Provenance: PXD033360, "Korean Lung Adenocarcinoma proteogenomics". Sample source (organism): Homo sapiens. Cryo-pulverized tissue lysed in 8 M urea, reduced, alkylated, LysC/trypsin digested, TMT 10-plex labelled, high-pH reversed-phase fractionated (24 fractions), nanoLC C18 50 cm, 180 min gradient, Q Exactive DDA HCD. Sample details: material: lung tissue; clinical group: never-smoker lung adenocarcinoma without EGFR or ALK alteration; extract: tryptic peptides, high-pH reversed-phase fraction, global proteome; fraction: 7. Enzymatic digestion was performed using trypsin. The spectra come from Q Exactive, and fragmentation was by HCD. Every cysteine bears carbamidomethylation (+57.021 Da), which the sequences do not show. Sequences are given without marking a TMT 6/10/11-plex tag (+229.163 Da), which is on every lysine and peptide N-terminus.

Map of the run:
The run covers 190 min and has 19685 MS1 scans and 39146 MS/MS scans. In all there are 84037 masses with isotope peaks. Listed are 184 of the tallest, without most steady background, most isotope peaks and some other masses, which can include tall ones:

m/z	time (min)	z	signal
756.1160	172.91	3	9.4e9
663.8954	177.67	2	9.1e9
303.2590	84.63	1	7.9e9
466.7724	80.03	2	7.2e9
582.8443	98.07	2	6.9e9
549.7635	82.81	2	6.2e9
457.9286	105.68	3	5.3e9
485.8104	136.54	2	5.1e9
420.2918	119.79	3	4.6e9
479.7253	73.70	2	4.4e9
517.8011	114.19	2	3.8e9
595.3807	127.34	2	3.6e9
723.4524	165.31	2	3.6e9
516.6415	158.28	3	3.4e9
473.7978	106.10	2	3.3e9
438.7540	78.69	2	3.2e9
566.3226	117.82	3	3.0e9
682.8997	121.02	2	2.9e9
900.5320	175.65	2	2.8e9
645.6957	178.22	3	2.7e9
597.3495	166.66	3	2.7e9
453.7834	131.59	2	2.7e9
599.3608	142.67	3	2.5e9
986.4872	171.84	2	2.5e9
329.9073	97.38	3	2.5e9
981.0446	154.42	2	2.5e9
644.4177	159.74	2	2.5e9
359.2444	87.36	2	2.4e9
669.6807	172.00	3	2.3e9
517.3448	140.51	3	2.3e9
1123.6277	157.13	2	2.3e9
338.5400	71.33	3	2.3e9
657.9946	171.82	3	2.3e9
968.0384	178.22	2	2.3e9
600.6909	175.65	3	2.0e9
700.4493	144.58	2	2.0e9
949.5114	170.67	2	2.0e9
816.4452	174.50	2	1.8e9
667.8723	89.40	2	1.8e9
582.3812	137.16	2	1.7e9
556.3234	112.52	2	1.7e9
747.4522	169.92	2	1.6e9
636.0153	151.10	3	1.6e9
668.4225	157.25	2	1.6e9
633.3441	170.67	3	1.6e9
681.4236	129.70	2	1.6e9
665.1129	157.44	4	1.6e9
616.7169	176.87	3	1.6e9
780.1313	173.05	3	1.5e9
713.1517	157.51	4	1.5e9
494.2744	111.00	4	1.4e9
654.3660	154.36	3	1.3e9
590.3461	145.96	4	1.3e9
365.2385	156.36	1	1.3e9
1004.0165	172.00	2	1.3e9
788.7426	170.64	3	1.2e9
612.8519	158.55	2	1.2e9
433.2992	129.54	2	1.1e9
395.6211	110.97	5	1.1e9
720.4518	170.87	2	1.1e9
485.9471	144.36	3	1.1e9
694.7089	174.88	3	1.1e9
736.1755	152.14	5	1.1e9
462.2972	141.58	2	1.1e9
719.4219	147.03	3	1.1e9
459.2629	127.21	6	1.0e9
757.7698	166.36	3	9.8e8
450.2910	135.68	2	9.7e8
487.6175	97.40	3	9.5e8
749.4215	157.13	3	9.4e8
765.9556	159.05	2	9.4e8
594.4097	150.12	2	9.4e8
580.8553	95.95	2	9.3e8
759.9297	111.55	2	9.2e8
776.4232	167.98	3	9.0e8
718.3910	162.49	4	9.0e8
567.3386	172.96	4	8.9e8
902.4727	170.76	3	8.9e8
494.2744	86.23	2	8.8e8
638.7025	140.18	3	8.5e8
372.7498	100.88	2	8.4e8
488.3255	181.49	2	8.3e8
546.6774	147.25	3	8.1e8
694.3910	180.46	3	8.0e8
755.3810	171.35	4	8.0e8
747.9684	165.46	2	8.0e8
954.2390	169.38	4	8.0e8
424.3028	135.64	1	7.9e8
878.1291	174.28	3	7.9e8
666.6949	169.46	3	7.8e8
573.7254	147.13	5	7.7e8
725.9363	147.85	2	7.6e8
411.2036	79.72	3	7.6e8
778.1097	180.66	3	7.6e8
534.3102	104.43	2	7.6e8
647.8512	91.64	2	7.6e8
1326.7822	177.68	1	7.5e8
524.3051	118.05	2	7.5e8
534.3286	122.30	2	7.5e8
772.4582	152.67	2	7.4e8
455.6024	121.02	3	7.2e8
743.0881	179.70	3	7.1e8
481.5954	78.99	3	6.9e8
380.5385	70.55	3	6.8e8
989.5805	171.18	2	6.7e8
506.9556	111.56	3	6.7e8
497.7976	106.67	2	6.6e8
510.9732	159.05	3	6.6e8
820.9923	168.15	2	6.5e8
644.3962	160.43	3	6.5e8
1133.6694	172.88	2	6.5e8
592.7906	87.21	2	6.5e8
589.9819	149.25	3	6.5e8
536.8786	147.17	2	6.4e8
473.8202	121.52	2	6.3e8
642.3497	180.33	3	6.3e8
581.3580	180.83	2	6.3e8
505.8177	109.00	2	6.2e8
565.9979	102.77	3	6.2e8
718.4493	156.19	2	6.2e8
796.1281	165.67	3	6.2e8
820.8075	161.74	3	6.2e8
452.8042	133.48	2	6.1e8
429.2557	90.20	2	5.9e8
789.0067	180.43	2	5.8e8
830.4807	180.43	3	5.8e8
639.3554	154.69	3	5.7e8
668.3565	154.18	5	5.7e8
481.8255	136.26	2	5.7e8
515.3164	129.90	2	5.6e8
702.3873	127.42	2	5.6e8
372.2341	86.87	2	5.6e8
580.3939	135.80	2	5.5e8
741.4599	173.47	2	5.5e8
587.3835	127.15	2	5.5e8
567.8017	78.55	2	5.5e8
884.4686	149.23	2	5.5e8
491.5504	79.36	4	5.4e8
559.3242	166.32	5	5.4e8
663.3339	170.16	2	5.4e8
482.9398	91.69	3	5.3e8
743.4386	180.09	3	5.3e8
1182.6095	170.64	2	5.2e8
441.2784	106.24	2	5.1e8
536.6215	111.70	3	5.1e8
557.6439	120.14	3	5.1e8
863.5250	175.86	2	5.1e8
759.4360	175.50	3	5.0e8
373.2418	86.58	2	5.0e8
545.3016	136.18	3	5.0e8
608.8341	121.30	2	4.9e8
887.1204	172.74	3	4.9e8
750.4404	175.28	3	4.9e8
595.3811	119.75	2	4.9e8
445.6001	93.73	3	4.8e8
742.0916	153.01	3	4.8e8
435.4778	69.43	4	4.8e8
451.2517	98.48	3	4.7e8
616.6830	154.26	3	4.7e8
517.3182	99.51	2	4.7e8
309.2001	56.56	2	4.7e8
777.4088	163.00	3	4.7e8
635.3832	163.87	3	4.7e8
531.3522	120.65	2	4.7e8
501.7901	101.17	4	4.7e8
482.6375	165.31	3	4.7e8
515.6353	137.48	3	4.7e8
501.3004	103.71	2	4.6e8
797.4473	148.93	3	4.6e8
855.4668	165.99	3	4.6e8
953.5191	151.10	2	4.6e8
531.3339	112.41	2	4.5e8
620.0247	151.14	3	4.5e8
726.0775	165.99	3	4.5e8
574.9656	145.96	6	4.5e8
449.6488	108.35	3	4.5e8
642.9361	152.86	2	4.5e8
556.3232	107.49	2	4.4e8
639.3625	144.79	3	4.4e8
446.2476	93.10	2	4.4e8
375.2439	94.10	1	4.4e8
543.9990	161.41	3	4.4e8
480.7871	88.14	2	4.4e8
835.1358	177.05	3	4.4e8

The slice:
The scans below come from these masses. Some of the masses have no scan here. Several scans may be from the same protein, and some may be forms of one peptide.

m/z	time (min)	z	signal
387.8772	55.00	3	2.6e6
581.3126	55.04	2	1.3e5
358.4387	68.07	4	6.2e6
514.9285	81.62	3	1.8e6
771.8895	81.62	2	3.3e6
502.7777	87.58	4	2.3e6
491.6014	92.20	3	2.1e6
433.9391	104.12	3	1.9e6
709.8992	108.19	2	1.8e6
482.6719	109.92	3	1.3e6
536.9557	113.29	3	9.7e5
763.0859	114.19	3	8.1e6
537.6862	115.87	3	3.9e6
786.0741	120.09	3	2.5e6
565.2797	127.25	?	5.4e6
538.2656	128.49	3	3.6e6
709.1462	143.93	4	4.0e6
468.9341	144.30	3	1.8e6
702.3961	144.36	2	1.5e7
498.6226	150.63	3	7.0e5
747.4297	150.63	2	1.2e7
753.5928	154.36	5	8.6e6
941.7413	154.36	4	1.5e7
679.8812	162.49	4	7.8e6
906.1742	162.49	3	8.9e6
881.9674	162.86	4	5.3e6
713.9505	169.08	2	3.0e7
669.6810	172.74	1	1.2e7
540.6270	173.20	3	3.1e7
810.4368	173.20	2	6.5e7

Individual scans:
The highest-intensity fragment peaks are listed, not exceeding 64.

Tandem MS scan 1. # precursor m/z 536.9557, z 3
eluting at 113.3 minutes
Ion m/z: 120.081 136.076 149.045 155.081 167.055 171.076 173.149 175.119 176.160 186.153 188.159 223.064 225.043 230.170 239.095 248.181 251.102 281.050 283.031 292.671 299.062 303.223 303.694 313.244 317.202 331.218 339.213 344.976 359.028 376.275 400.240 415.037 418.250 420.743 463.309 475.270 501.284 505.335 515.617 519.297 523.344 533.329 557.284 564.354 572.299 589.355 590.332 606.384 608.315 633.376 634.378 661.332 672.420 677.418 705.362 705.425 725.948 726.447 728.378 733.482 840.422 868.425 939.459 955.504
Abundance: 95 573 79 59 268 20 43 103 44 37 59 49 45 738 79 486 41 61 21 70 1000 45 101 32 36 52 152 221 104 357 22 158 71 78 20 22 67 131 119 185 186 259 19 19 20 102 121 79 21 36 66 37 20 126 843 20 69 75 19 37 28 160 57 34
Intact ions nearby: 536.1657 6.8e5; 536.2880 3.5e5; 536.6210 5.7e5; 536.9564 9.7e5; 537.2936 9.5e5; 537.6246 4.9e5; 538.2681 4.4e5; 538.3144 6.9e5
Call: unassigned

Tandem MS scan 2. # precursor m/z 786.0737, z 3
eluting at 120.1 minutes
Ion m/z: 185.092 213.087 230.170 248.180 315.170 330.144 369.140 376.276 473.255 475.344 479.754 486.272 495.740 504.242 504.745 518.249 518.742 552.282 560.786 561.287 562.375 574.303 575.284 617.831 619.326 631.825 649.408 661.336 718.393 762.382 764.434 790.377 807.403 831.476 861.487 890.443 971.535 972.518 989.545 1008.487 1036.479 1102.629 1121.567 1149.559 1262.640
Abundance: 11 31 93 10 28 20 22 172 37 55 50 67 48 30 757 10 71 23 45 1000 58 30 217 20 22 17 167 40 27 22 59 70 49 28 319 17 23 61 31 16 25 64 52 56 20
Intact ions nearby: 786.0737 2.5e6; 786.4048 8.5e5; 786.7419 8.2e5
Call: NEQTLRADQM(+15.99)FPSESK as its M+1 isotope (tentative, 40%)
Protein: Ankyrin repeat domain-containing protein 30A (ANKRD30A, Q9BXX3), if the peptide is right
Ions assigned: y1 (376.276) | b2 (473.255) | b6 (971.535) | b6++ (486.272) | b11++ (790.377) | y11-NH3++ (762.382)

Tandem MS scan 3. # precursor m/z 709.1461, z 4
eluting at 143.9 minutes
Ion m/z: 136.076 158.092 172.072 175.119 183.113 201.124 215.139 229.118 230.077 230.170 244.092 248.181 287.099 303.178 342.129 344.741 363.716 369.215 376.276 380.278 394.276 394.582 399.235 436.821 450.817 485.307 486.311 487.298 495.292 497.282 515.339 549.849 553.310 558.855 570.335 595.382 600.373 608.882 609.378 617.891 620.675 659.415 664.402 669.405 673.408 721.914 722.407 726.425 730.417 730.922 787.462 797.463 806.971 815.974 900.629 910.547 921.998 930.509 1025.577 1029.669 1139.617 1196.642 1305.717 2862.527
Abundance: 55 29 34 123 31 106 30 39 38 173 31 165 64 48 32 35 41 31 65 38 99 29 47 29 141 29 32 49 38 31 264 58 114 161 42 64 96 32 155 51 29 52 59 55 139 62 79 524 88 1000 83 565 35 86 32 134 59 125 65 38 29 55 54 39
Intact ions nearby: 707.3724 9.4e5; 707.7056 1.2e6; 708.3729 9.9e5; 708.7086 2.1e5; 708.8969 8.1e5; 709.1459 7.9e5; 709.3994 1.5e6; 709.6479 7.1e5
Call: TKVIESTQDLGNDLAGVM(+15.99)ALQR (firm, 99%)
Protein: Spectrin beta chain, non-erythrocytic 1 (SPTBN1, Q01082)
Ions assigned: y1 (175.119) | y2 (303.178) | y4 (487.298) | b2++ (344.741) | b3++ (394.276) | b4 (900.629) | b4++ (450.817) | b5 (1029.669) | b5++ (515.339) | b6++ (558.855) | b7++ (609.378) | b8++ (673.408) | b9++ (730.922) | b10++ (787.462) | b11++ (815.974) | b13++ (930.509) | y1-NH3 (158.092) | y3-NH3 (399.235) | y5-CH4SO (570.335) | y6-CH4SO (669.405) | y7-CH4SO (726.425) | y8-CH4SO (797.463) | y9-CH4SO (910.547) | y10-CH4SO (1025.577) | y11-CH4SO (1139.617) | y12-CH4SO (1196.642) | b6-H2O++ (549.849) | b7-H2O++ (600.373) | b8-H2O++ (664.402) | b9-H2O++ (721.914) | b9-NH3++ (722.407) | b11-H2O++ (806.971) | b13-NH3++ (921.998) | int GN (172.072) | int DL-CO (201.124) | int DL (229.118) | int ND (230.077) | int QD (244.092) | int GND (287.099) | tag ion (230.170)

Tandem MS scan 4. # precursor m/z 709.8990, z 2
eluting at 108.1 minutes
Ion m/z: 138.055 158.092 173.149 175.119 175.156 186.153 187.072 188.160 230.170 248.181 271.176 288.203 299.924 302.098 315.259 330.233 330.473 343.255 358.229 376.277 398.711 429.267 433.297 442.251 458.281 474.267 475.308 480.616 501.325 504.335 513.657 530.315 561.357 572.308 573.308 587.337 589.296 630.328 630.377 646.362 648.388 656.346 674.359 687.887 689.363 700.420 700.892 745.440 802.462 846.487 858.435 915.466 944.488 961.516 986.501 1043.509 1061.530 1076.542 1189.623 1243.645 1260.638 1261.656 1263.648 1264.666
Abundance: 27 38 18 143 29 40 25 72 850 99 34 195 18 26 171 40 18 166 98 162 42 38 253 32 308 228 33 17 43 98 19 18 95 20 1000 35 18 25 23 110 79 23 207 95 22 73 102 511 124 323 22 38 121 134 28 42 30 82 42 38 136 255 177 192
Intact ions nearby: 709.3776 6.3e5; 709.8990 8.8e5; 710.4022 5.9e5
Call: LDDTPSGAGK (firm, 99%)
Protein: Chromobox protein homolog 8 (CBX8, Q9HC52)
Ions assigned: y1 (376.277) | y2 (433.297) | y3 (504.335) | y4 (561.357) | y5 (648.388) | y6 (745.440) | y7 (846.487) | y8 (961.516) | y9 (1076.542) | b1 (343.255) | b2 (458.281) | b3 (573.308) | b4 (674.359) | b6 (858.435) | b7 (915.466) | b8 (986.501) | y5-H2O (630.377) | y8-NH3 (944.488) | b4-H2O (656.346) | a1 (315.259) | a4 (646.362) | prec-H2O++ (700.892) | tag ion (230.170)

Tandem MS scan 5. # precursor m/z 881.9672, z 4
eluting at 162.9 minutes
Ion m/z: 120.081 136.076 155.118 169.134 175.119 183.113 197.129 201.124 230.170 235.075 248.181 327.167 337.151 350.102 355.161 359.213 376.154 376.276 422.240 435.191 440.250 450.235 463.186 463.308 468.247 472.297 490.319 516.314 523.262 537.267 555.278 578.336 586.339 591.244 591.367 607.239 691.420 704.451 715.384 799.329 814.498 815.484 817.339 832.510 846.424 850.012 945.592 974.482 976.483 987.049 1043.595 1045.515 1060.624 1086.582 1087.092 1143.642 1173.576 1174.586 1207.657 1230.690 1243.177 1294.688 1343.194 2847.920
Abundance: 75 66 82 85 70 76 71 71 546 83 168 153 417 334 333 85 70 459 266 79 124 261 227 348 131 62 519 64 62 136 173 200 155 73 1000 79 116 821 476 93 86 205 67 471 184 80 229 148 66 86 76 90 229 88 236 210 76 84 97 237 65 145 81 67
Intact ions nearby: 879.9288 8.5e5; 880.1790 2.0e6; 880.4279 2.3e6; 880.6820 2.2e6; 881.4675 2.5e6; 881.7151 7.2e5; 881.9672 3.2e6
Call: ELNEMQAQIAEESQIRIELQM(+15.99)TLDSK as its M+3 isotope (good, 90%)
Protein: Rho-associated protein kinase 2 (ROCK2, O75116)
Ions assigned: y1 (376.276) | y2 (463.308) | y3 (578.336) | y4 (691.420) | b1 (359.213) | b2 (472.297) | b3 (586.339) | b4 (715.384) | b5 (846.424) | b6 (974.482) | b7 (1045.515) | b8 (1173.576) | tag ion (230.170) | b8 13C (1174.586)

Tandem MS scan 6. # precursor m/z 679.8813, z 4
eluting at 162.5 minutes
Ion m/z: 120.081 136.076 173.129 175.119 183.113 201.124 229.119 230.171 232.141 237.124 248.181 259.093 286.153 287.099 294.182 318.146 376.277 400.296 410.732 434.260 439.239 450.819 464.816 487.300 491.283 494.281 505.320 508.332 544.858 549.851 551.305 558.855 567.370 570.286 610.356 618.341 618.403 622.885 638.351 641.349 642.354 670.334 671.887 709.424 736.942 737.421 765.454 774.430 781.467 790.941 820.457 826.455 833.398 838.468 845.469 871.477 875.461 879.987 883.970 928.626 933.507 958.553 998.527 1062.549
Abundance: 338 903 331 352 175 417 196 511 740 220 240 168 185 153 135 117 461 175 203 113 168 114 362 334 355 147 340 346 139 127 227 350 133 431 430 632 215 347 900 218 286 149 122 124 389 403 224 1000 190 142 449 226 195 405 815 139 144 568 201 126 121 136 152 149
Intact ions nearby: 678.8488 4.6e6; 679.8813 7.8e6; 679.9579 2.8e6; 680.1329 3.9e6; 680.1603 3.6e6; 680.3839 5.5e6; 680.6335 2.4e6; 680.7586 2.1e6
Call: KVIESTQDLGNDLAGVMALQR (firm, 99%)
Protein: Spectrin beta chain, non-erythrocytic 1 (SPTBN1, Q01082)
Ions assigned: y1 (175.119) | y4 (487.300) | y5 (618.341) | y7 (774.430) | y8 (845.469) | y9 (958.553) | b3++ (400.296) | b4 (928.626) | b4++ (464.816) | b5++ (508.332) | b6++ (558.855) | b7++ (622.885) | b9++ (736.942) | b10++ (765.454) | b12++ (879.987) | y2-NH3 (286.153) | b6-H2O++ (549.851) | b8-NH3++ (671.887) | b12-NH3++ (871.477) | int GND (287.099) | tag ion (230.171)

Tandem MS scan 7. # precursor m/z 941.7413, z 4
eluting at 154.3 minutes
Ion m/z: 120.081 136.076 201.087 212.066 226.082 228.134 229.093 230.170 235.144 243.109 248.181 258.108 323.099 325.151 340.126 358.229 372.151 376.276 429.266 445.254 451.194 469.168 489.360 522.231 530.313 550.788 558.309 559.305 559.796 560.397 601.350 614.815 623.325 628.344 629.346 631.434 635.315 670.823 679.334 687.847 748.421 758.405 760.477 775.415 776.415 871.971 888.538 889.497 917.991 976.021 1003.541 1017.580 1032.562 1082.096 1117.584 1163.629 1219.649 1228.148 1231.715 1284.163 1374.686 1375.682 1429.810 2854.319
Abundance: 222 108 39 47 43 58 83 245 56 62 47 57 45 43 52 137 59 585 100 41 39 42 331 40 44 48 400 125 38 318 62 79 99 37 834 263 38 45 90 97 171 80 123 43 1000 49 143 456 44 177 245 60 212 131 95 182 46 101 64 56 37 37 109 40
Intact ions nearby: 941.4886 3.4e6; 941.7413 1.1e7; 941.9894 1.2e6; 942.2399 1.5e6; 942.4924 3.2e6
Call: QAEAFLNNQEYVLAHTEM(+15.99)PTTLEGAEAAIK (firm, 99%)
Protein: Spectrin beta chain, non-erythrocytic 1 (SPTBN1, Q01082)
Ions assigned: y1 (376.276) | y2 (489.360) | y3 (560.397) | y4 (631.434) | y5 (760.477) | y7 (888.538) | y8 (1017.580) | y10 (1231.715) | y12 (1429.810) | b1 (358.229) | b2 (429.266) | b3 (558.309) | b4 (629.346) | b5 (776.415) | b6 (889.497) | b7 (1003.541) | b8 (1117.584) | b10 (1374.686) | b5-H2O (758.405) | a3 (530.313) | a4 (601.350) | a5 (748.421) | int AE (201.087) | int LN (228.134) | int NN (229.093) | int NQ (243.109) | int QE (258.108) | int NQE (372.151) | imm F (120.081) | imm Y (136.076) | tag ion (230.170) | b10 13C (1375.682)

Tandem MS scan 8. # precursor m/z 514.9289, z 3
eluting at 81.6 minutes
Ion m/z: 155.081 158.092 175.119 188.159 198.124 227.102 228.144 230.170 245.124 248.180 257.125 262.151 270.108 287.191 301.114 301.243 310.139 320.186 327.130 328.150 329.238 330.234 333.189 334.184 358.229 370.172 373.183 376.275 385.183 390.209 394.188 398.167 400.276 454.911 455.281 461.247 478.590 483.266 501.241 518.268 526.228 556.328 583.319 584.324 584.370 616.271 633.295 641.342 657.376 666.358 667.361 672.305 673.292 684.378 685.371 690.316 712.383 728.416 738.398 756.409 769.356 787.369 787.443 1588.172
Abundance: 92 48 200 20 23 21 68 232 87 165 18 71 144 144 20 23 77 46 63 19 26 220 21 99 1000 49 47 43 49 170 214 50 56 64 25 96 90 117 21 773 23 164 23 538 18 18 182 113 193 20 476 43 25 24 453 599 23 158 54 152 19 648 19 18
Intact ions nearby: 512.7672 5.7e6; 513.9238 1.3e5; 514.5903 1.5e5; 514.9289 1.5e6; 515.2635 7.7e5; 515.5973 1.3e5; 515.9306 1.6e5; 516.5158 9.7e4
Call: GAPETAPGDGAGASR (firm, 99%)
Protein: Rho-associated protein kinase 2 (ROCK2, O75116)
Ions assigned: y1 (175.119) | y2 (262.151) | y3 (333.189) | y4 (390.209) | y5 (461.247) | y6 (518.268) | y7 (633.295) | y8 (690.316) | y9 (787.369) | y9++ (394.188) | b1 (287.191) | b2 (358.229) | b3 (455.281) | b4 (584.324) | b5 (685.371) | b6 (756.409) | y1-NH3 (158.092) | y2-NH3 (245.124) | y4-NH3 (373.183) | y6-NH3 (501.241) | y7-NH3 (616.271) | y8-H2O (672.305) | y8-NH3 (673.292) | y9-H2O (769.356) | y9-H2O++ (385.183) | b5-H2O (667.361) | b6-H2O (738.398) | a2 (330.234) | a4 (556.328) | a5 (657.376) | a6 (728.416) | int PG (155.081) | int PE (227.102) | int GAGA (257.125) | int PGD (270.108) | int GDGA (301.114) | int PET-H2O (310.139) | int PGDG (327.130) | int PET (328.150) | int PGDGA (398.167) | tag ion (230.170)

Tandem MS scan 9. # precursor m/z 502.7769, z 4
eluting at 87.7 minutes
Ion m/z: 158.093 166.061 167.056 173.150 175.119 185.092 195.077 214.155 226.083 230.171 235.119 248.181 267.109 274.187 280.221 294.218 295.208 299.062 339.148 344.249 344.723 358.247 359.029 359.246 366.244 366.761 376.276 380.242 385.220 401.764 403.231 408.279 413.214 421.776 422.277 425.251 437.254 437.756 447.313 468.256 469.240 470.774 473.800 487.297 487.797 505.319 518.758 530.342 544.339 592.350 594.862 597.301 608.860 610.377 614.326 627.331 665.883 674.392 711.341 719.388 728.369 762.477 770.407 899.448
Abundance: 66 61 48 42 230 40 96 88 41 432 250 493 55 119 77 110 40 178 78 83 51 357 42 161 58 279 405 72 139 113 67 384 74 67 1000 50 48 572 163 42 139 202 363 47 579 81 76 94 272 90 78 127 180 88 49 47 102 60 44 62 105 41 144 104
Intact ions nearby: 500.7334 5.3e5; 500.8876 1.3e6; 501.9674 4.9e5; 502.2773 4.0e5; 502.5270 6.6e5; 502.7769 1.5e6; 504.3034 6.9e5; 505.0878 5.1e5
Call: KQQMLENQM(+15.99)EVR (good, 90%)
Protein: Spectrin beta chain, non-erythrocytic 1 (SPTBN1, Q01082)
Ions assigned: y1 (175.119) | y2 (274.187) | y3 (403.231) | b1++ (294.218) | b2++ (358.247) | b3++ (422.277) | b4++ (487.797) | b5++ (544.339) | b6++ (608.860) | b7++ (665.883) | y1-NH3 (158.093) | y3-H2O (385.220) | y5-CH4SO (614.326) | y6-CH4SO (728.369) | tag ion (230.171)

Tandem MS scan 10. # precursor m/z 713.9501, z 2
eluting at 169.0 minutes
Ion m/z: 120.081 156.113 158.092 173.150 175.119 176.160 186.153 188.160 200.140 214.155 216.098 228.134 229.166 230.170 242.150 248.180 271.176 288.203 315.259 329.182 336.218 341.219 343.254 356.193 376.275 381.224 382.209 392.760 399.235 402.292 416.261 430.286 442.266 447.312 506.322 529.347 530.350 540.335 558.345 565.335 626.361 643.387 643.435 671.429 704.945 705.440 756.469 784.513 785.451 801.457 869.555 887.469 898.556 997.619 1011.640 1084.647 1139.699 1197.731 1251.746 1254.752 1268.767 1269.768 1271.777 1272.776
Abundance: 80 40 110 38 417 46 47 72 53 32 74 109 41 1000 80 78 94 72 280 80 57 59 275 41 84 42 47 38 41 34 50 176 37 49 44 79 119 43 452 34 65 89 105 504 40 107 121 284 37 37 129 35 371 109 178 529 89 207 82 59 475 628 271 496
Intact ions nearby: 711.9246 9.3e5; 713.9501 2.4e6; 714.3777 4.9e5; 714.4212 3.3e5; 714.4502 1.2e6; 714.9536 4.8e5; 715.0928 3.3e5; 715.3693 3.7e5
Call: LSQLLNLQLR (firm, 99%)
Protein: Sortilin-related receptor (SORL1, Q92673)
Ions assigned: y1 (175.119) | y2 (288.203) | y3 (416.261) | y4 (529.347) | y5 (643.387) | y6 (756.469) | y7 (869.555) | y8 (997.619) | y9 (1084.647) | b1 (343.254) | b2 (430.286) | b3 (558.345) | b4 (671.429) | b5 (784.513) | b6 (898.556) | b7 (1011.640) | b8 (1139.699) | y1-NH3 (158.092) | y2-NH3 (271.176) | y3-NH3 (399.235) | y5-NH3 (626.361) | b3-H2O (540.335) | a1 (315.259) | a2 (402.292) | a3 (530.350) | a4 (643.435) | prec-H2O++ (704.945) | prec-NH3++ (705.440) | int LN-CO (200.140) | int QL-CO (214.155) | int SQ (216.098) | int LN (228.134) | int QL (242.150) | int SQL (329.182) | int LLN (341.219) | int NLQ (356.193) | int SQLL (442.266) | tag ion (230.170)

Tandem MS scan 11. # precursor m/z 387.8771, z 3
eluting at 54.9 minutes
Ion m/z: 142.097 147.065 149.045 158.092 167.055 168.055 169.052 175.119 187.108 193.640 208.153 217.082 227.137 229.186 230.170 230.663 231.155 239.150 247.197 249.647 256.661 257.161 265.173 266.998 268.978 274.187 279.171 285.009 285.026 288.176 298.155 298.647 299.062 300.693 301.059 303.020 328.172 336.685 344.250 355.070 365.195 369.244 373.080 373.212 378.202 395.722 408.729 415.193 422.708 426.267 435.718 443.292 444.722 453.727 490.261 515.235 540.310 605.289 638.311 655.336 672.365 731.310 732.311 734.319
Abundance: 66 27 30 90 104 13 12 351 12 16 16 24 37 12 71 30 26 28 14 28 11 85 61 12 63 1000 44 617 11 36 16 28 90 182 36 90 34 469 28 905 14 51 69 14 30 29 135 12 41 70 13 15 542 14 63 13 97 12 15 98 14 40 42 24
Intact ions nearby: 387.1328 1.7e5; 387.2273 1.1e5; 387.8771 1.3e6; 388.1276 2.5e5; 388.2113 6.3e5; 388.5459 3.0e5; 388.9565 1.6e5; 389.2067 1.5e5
Call: RGNDTDVR (firm, 99%)
Protein: Rho-associated protein kinase 2 (ROCK2, O75116)
Ions assigned: y1 (175.119) | y2 (274.187) | y4 (490.261) | y5 (605.289) | b1++ (193.640) | b2 (443.292) | b3++ (279.171) | b4 (672.365) | b4++ (336.685) | b6++ (444.722) | y1-NH3 (158.092) | y2-NH3 (257.161) | b2-NH3 (426.267) | b3-NH3 (540.310) | b4-NH3 (655.336) | b4-NH3++ (328.172) | b5-H2O++ (378.202) | b6-H2O++ (435.718) | int DT (217.082) | tag ion (230.170)

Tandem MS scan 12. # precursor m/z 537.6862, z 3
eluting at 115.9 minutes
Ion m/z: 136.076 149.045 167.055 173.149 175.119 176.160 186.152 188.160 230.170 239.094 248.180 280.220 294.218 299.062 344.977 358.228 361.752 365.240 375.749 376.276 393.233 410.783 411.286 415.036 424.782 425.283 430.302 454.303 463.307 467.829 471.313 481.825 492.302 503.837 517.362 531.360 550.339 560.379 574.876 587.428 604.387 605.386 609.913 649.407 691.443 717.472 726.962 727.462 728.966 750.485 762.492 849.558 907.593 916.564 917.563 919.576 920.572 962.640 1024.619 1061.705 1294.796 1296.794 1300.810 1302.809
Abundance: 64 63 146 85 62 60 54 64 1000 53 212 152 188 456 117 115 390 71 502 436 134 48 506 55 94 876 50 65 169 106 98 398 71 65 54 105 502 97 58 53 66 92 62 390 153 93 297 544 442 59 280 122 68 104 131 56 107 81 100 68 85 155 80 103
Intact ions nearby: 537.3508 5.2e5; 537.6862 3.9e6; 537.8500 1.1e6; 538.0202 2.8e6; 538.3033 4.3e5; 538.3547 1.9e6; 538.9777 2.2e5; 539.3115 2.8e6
Call: KYVIVSSK (firm, 99%)
Protein: Rho-associated protein kinase 2 (ROCK2, O75116)
Ions assigned: y1 (376.276) | y2 (463.307) | y3 (550.339) | y4 (649.407) | y5 (762.492) | y7 (1024.619) | b1 (587.428) | b1++ (294.218) | b2 (750.485) | b2++ (375.749) | b3 (849.558) | b3++ (425.283) | b4 (962.640) | b4++ (481.825) | b5 (1061.705) | b5++ (531.360) | b6++ (574.876) | imm Y (136.076) | tag ion (230.170)

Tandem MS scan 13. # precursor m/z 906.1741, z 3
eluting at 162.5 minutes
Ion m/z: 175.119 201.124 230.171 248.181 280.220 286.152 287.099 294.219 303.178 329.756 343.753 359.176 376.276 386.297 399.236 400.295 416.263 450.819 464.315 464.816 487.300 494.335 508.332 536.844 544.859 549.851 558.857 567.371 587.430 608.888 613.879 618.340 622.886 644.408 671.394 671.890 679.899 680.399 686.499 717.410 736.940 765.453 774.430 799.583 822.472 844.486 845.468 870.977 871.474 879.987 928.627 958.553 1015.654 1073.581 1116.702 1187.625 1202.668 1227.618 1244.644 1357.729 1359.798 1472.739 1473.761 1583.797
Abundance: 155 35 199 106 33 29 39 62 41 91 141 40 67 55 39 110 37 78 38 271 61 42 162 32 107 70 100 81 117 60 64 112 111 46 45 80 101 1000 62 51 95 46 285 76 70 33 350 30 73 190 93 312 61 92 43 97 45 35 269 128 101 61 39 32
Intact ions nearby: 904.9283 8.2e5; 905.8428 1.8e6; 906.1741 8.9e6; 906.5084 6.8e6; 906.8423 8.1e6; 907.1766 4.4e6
The same neutral mass as scan 6, in a different charge state and at about the same time. Shared peaks include that scan's b10++, b12++, y1, y4, y5, y7, y8 and y9.
Call: KVIESTQDLGNDLAGVMALQR (firm, 99%)
Protein: Spectrin beta chain, non-erythrocytic 1 (SPTBN1, Q01082)
Ions assigned: y1 (175.119) | y2 (303.178) | y3 (416.263) | y4 (487.300) | y5 (618.340) | y6 (717.410) | y7 (774.430) | y8 (845.468) | y9 (958.553) | y10 (1073.581) | y11 (1187.625) | y12 (1244.644) | y13 (1357.729) | b1 (587.430) | b1++ (294.219) | b2 (686.499) | b2++ (343.753) | b3 (799.583) | b3++ (400.295) | b4 (928.627) | b4++ (464.816) | b5 (1015.654) | b5++ (508.332) | b6 (1116.702) | b6++ (558.857) | b7++ (622.886) | b8 (1359.798) | b8++ (680.399) | b9++ (736.940) | b10++ (765.453) | b11++ (822.472) | b12++ (879.987) | y2-NH3 (286.152) | y3-NH3 (399.236) | y12-NH3 (1227.618) | y15-NH3 (1583.797) | b6-H2O++ (549.851) | b7-H2O++ (613.879) | b8-H2O++ (671.394) | b8-NH3++ (671.890) | b12-H2O++ (870.977) | b12-NH3++ (871.474) | int GND (287.099) | int AGVM (359.176) | tag ion (230.171)

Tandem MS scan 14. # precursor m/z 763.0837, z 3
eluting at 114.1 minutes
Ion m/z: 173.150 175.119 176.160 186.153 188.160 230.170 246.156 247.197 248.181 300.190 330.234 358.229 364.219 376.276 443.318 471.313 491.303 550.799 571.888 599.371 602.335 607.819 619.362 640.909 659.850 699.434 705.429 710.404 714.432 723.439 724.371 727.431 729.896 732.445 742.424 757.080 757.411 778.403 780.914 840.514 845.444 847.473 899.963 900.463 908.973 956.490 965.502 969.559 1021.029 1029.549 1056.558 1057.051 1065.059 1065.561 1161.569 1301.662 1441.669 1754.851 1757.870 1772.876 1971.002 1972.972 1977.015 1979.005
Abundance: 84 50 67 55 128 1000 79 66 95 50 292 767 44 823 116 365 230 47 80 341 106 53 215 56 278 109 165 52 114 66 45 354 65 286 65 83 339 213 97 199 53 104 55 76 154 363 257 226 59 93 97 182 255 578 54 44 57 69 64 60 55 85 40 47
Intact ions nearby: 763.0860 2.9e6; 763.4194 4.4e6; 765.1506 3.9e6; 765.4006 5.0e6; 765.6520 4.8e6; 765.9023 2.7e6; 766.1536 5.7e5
Call: QIQQLESNNRDLQDK (firm, 99%)
Protein: Rho-associated protein kinase 2 (ROCK2, O75116)
Ions assigned: y1 (376.276) | y2 (491.303) | y2++ (246.156) | y3 (619.362) | y4 (732.445) | y5 (847.473) | y9++ (659.850) | y10++ (724.371) | y11++ (780.914) | y13++ (908.973) | b1 (358.229) | b2 (471.313) | b3 (599.371) | b4 (727.431) | b5 (840.514) | b6 (969.559) | b11++ (778.403) | b14++ (956.490) | y3-NH3 (602.335) | y4-H2O (714.432) | y7-NH3++ (550.799) | y8-NH3++ (607.819) | y9-NH3 (1301.662) | y13-H2O++ (899.963) | y13-NH3++ (900.463) | b4-NH3 (710.404) | a1 (330.234) | a2 (443.318) | a4 (699.434) | prec-H2O+++ (757.080) | prec-NH3+++ (757.411) | tag ion (230.170)

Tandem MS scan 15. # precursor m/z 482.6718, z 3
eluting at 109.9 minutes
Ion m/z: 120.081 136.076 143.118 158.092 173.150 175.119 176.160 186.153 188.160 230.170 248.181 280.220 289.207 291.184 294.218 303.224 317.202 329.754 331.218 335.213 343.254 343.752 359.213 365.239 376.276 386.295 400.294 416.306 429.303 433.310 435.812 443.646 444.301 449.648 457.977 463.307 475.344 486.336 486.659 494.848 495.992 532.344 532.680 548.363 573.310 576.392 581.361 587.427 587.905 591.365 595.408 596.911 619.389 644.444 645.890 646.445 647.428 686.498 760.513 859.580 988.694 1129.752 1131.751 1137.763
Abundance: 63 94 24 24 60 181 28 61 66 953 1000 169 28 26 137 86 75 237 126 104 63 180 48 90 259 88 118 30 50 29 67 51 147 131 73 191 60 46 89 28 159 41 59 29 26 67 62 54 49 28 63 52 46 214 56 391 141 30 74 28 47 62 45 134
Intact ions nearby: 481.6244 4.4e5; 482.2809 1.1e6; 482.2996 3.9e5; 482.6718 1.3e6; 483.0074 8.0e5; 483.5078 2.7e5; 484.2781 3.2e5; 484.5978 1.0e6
Call: KVALTVK (fair, 70%); alternatively KVAITVK (speculative, 15%)
Protein: Large ribosomal subunit protein uL4m (MRPL4, Q9BYD3) (or a close relative)
Ions assigned for the first candidate: y1 (376.276) | y2 (475.344) | y3 (576.392) | y5 (760.513) | y6 (859.580) | b1 (587.427) | b1++ (294.218) | b2 (686.498) | b2++ (343.752) | b4++ (435.812) | b5++ (486.336) | tag ion (230.170)

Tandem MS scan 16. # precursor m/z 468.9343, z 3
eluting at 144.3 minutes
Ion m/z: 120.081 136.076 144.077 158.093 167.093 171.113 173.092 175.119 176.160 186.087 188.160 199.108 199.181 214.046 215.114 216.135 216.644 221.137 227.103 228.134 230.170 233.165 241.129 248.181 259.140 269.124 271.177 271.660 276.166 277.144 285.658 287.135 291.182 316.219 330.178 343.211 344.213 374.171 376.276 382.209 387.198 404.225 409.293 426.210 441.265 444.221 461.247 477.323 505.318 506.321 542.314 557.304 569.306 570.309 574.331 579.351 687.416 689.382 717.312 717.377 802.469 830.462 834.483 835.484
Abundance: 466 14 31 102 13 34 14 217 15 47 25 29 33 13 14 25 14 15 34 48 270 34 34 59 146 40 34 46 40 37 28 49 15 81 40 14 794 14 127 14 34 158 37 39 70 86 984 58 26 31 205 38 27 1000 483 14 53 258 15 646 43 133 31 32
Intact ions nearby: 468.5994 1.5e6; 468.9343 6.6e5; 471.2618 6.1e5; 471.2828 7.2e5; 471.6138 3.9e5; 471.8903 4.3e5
Call: NPEFILGGATR as its M+1 isotope (firm, 99%)
Protein: Calpain-9 (CAPN9, O14815)
Ions assigned: y1 (175.119) | y2 (276.166) | y4 (404.225) | y5 (461.247) | y6 (574.331) | y7 (687.416) | y8 (834.483) | b1 (344.213) | b2 (441.265) | b3 (570.309) | b4 (717.377) | b5 (830.462) | y1-NH3 (158.093) | y2-NH3 (259.140) | y3-NH3 (330.178) | y4-NH3 (387.198) | y5-NH3 (444.221) | y6-NH3 (557.304) | a1 (316.219) | a3 (542.314) | a4 (689.382) | a5 (802.469) | int LG (171.113) | int AT (173.092) | int GGA (186.087) | int PE-CO (199.108) | int PE (227.103) | int LGG (228.134) | int GGAT (287.135) | int PEF (374.171) | imm F (120.081) | tag ion (230.170) | y8 13C (835.484)

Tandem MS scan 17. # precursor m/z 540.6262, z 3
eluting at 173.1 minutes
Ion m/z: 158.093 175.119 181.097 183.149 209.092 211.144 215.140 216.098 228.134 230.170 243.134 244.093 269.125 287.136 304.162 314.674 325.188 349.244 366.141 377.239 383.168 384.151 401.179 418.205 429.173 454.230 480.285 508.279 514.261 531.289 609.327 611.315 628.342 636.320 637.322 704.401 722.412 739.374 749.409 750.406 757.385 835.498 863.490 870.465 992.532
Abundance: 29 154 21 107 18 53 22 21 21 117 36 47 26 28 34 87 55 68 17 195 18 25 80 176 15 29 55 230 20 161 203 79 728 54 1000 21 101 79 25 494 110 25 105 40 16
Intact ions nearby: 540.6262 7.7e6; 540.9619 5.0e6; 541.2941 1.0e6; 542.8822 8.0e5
Call: FMELLEPLNER (firm, 99%)
Protein: Spectrin beta chain, non-erythrocytic 1 (SPTBN1, Q01082)
Ions assigned: y1 (175.119) | y2 (304.162) | y3 (418.205) | y4 (531.289) | y5 (628.342) | y5++ (314.674) | y6 (757.385) | y7 (870.465) | b1 (377.239) | b2 (508.279) | b3 (637.322) | b4 (750.406) | b5 (863.490) | b6 (992.532) | y1-NH3 (158.093) | y2-NH3 (287.136) | y3-NH3 (401.179) | y4-NH3 (514.261) | y5-NH3 (611.315) | y6-H2O (739.374) | a1 (349.244) | a2 (480.285) | a3 (609.327) | a4 (722.412) | a5 (835.498) | int PL-CO (183.149) | int PL (211.144) | int EL-CO (215.140) | int NE-CO (216.098) | int LN (228.134) | int EL (243.134) | int NE (244.093) | int PLN (325.188) | int EPLN (454.230) | tag ion (230.170)

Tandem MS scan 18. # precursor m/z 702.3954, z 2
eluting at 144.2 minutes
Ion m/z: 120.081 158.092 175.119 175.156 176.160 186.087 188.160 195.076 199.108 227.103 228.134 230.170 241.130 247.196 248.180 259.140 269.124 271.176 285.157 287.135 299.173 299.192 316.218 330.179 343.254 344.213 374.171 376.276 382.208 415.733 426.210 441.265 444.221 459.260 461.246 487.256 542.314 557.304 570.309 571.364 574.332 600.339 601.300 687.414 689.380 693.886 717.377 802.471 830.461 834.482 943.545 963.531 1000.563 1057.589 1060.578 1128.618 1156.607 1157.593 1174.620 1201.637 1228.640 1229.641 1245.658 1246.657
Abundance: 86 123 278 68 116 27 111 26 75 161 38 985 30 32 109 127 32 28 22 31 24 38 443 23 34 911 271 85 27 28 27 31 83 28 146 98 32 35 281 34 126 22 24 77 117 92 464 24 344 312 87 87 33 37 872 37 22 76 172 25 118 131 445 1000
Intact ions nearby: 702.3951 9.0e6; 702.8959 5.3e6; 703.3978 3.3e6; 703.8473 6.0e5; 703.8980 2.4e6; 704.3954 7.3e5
Call: NPEFILGGATR (firm, 99%)
Protein: Calpain-9 (CAPN9, O14815)
Ions assigned: y1 (175.119) | y5 (461.246) | y6 (574.332) | y7 (687.414) | y8 (834.482) | y9 (963.531) | y10 (1060.578) | b1 (344.213) | b2 (441.265) | b3 (570.309) | b4 (717.377) | b5 (830.461) | b6 (943.545) | b7 (1000.563) | b8 (1057.589) | b9 (1128.618) | y1-NH3 (158.092) | y2-NH3 (259.140) | y3-NH3 (330.179) | y5-NH3 (444.221) | y6-NH3 (557.304) | a1 (316.218) | a3 (542.314) | a4 (689.380) | a5 (802.471) | prec-NH3++ (693.886) | int GGA (186.087) | int PE-CO (199.108) | int PE (227.103) | int LGG (228.134) | int GGAT (287.135) | int LGGA (299.173) | int PEF (374.171) | int PEFI (487.256) | int PEFIL (600.339) | imm F (120.081) | tag ion (230.170)

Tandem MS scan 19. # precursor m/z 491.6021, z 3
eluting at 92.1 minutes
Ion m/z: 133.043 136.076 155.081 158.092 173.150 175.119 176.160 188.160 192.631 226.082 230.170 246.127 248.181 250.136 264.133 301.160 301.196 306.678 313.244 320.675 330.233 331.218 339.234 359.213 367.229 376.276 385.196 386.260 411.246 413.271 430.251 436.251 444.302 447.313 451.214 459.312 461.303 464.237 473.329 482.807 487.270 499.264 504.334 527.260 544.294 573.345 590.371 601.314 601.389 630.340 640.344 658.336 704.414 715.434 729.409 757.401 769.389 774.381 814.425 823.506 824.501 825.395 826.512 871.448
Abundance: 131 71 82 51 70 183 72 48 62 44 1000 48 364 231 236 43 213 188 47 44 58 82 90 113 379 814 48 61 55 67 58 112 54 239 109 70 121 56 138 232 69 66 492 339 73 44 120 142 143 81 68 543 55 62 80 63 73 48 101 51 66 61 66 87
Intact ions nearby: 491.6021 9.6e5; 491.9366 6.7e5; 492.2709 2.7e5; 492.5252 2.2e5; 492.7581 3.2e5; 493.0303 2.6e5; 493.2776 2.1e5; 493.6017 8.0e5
Call: HCLENVDK (firm, 98%)
Protein: Spectrin beta chain, non-erythrocytic 1 (SPTBN1, Q01082) (or a close relative)
Ions assigned: y1 (376.276) | y3 (590.371) | y4 (704.414) | b1 (367.229) | b2 (527.260) | b2++ (264.133) | b3 (640.344) | b3++ (320.675) | b4 (769.389) | b4++ (385.196) | y3-NH3 (573.345) | a1 (339.234) | a2 (499.264) | imm C(cam) (133.043) | tag ion (230.170)

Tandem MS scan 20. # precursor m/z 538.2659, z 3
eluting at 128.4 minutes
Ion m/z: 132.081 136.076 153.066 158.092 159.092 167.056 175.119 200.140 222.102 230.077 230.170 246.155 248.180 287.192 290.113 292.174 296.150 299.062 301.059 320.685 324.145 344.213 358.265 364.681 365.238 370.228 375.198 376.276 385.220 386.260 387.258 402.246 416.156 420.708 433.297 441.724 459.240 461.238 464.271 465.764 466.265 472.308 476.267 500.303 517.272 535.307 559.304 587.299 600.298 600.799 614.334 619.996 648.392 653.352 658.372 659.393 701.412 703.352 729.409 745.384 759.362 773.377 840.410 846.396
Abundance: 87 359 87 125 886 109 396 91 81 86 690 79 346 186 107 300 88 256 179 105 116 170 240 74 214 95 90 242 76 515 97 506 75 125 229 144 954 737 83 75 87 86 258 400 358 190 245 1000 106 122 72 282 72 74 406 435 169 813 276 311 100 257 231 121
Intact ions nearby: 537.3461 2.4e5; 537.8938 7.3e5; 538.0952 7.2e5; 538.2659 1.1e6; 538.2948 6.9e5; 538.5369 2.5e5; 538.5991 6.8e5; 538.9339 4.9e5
Call: NDQWHWDNIR (firm, 99%)
Protein: Rho-associated protein kinase 2 (ROCK2, O75116)
Ions assigned: y1 (175.119) | y3 (402.246) | y4 (517.272) | y5 (703.352) | y6 (840.410) | y6++ (420.708) | b1 (344.213) | b2 (459.240) | b3 (587.299) | b4 (773.377) | y1-NH3 (158.092) | y3-NH3 (385.220) | a3 (559.304) | a4 (745.384) | int WDN (416.156) | imm W (159.092) | tag ion (230.170)

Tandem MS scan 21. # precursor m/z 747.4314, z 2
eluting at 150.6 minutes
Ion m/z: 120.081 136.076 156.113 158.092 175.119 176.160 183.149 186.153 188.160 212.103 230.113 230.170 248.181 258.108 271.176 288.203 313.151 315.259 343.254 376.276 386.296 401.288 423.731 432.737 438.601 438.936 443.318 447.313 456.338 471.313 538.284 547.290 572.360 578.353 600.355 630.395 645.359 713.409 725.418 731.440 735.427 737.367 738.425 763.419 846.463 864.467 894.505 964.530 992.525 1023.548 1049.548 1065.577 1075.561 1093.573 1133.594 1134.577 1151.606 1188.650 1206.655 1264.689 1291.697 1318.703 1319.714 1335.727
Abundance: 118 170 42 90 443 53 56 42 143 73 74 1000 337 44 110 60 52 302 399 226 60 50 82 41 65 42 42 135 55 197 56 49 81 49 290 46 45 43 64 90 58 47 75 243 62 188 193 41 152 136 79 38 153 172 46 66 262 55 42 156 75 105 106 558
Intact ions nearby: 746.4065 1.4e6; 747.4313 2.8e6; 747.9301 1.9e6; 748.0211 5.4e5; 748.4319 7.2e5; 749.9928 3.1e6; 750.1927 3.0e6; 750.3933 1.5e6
Call: LQEYTQTILR (firm, 99%)
Protein: Calretinin (CALB2, P22676)
Ions assigned: y1 (175.119) | y2 (288.203) | y3 (401.288) | y5 (630.395) | y6 (731.440) | y7 (894.505) | y8 (1023.548) | y9 (1151.606) | b1 (343.254) | b2 (471.313) | b3 (600.355) | b4 (763.419) | b5 (864.467) | b6 (992.525) | b7 (1093.573) | b8 (1206.655) | y1-NH3 (158.092) | y2-NH3 (271.176) | y9-H2O (1133.594) | y9-NH3 (1134.577) | b5-H2O (846.463) | b7-H2O (1075.561) | b8-H2O (1188.650) | a1 (315.259) | a2 (443.318) | a3 (572.360) | a4 (735.427) | a6 (964.530) | a7 (1065.577) | prec-H2O++ (738.425) | int TQ-H2O (212.103) | int TQ (230.113) | int QE (258.108) | imm Y (136.076) | tag ion (230.170)

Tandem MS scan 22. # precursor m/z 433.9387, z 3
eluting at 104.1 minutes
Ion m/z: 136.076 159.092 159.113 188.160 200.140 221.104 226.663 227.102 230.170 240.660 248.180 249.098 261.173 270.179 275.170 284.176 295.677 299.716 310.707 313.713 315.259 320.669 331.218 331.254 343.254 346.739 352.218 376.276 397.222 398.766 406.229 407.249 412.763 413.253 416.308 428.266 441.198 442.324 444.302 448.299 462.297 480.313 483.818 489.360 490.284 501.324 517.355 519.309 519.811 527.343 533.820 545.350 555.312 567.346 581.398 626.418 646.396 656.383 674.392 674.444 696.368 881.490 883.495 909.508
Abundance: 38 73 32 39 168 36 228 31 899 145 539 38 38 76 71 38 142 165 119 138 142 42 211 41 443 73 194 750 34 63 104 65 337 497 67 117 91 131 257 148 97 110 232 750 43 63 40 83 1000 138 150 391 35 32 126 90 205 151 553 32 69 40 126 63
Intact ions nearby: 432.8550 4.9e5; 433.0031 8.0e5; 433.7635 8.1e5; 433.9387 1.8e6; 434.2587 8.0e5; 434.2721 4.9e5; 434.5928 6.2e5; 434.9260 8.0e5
Call: TLTEHLK (good, 85%)
Protein: AF4/FMR2 family member 4 (AFF4, Q9UHB7)
Ions assigned: y1 (376.276) | y2 (489.360) | y3 (626.418) | y3++ (313.713) | b1 (331.218) | b2 (444.302) | b3 (545.350) | b4 (674.392) | b5++ (406.229) | b3-H2O (527.343) | b4-H2O (656.383) | b5-H2O++ (397.222) | a2 (416.308) | a3 (517.355) | a4 (646.396) | prec-NH3+++ (428.266) | tag ion (230.170)

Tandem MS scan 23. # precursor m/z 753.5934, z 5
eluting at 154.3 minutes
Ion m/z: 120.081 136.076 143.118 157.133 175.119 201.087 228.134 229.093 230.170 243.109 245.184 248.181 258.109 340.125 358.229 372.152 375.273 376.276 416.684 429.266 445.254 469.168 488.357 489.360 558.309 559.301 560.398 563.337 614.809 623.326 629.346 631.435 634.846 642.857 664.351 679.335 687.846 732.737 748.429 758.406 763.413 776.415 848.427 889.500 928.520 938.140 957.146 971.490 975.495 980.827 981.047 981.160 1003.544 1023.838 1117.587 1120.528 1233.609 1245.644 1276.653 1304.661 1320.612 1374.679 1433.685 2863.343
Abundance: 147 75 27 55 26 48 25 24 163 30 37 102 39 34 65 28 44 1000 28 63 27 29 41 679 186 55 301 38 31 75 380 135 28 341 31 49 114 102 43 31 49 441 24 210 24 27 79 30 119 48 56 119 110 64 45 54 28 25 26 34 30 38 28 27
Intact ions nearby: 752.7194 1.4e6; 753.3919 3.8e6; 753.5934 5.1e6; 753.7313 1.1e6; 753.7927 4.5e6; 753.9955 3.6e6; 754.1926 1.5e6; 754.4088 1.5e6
Same neutral mass as scan 7, at another charge and at about the same time. The peaks in common include scan 7's b6, b7, b8, b10, y1, y2, y3 and y4.
Call: QAEAFLNNQEYVLAHTEM(+15.99)PTTLEGAEAAIK (good, 90%)
Protein: Spectrin beta chain, non-erythrocytic 1 (SPTBN1, Q01082)
Ions assigned: y1 (376.276) | y2 (489.360) | y2++ (245.184) | y3 (560.398) | y4 (631.435) | b1 (358.229) | b2 (429.266) | b3 (558.309) | b4 (629.346) | b5 (776.415) | b6 (889.500) | b7 (1003.544) | b8 (1117.587) | b9 (1245.644) | b10 (1374.679) | b5-H2O (758.406) | int AE (201.087) | int LN (228.134) | int NN (229.093) | int NQ (243.109) | int QE (258.109) | int NQE (372.152) | imm F (120.081) | imm Y (136.076) | tag ion (230.170)

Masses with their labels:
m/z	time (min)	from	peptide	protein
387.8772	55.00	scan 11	RGNDTDVR	ROCK2
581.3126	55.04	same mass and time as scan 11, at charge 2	RGNDTDVR	ROCK2
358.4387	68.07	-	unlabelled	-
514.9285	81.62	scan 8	GAPETAPGDGAGASR	ROCK2
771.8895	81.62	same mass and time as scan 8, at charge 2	GAPETAPGDGAGASR	ROCK2
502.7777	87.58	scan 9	KQQMLENQM(+15.99)EVR	SPTBN1
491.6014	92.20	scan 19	HCLENVDK	SPTBN1 (or a close relative)
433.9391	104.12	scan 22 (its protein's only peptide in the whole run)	TLTEHLK	AFF4 (rests on one peptide)
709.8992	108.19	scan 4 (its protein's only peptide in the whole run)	LDDTPSGAGK	CBX8 (rests on one peptide)
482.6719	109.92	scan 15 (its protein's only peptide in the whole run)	KVALTVK (I or L uncertain)	MRPL4 (or a close relative) (rests on one peptide)
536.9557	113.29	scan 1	unlabelled	-
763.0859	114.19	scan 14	QIQQLESNNRDLQDK	ROCK2
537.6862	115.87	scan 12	KYVIVSSK	ROCK2
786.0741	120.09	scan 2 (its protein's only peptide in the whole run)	NEQTLRADQM(+15.99)FPSESK as its M+1 isotope (only a guess)	ANKRD30A, if the peptide is right (rests on one peptide)
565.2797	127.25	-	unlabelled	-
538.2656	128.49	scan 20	NDQWHWDNIR	ROCK2
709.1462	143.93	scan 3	TKVIESTQDLGNDLAGVM(+15.99)ALQR	SPTBN1
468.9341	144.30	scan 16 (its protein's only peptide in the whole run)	NPEFILGGATR as its M+1 isotope	CAPN9 (rests on one peptide)
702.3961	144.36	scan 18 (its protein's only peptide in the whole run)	NPEFILGGATR	CAPN9 (rests on one peptide)
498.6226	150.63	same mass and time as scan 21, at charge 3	LQEYTQTILR	CALB2
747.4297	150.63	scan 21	LQEYTQTILR	CALB2
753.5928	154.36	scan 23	QAEAFLNNQEYVLAHTEM(+15.99)PTTLEGAEAAIK	SPTBN1
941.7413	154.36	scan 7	QAEAFLNNQEYVLAHTEM(+15.99)PTTLEGAEAAIK	SPTBN1
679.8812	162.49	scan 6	KVIESTQDLGNDLAGVMALQR	SPTBN1
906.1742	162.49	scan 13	KVIESTQDLGNDLAGVMALQR	SPTBN1
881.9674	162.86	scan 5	ELNEMQAQIAEESQIRIELQM(+15.99)TLDSK as its M+3 isotope	ROCK2
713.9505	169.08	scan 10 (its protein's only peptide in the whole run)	LSQLLNLQLR	SORL1 (rests on one peptide)
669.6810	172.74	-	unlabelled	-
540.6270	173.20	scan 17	FMELLEPLNER	SPTBN1
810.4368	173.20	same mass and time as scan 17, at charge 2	FMELLEPLNER	SPTBN1

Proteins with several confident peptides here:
- Scans 3, 6, 7, 9, 13, 17, 19 and 23: 6 peptides of Spectrin beta chain, non-erythrocytic 1 (SPTBN1, Q01082). These scans cover residues 111-118, 975-996, 1180-1209, 1421-1432 and 1467-1477 of its 2364 residues. 1 of the peptides could also come from a close relative.
- Scans 5, 8, 11, 12, 14 and 20: 6 peptides of Rho-associated protein kinase 2 (ROCK2, O75116). These scans cover residues 12-26, 356-365, 591-605, 1050-1057, 1087-1112 and 1173-1180 of its 1388 residues.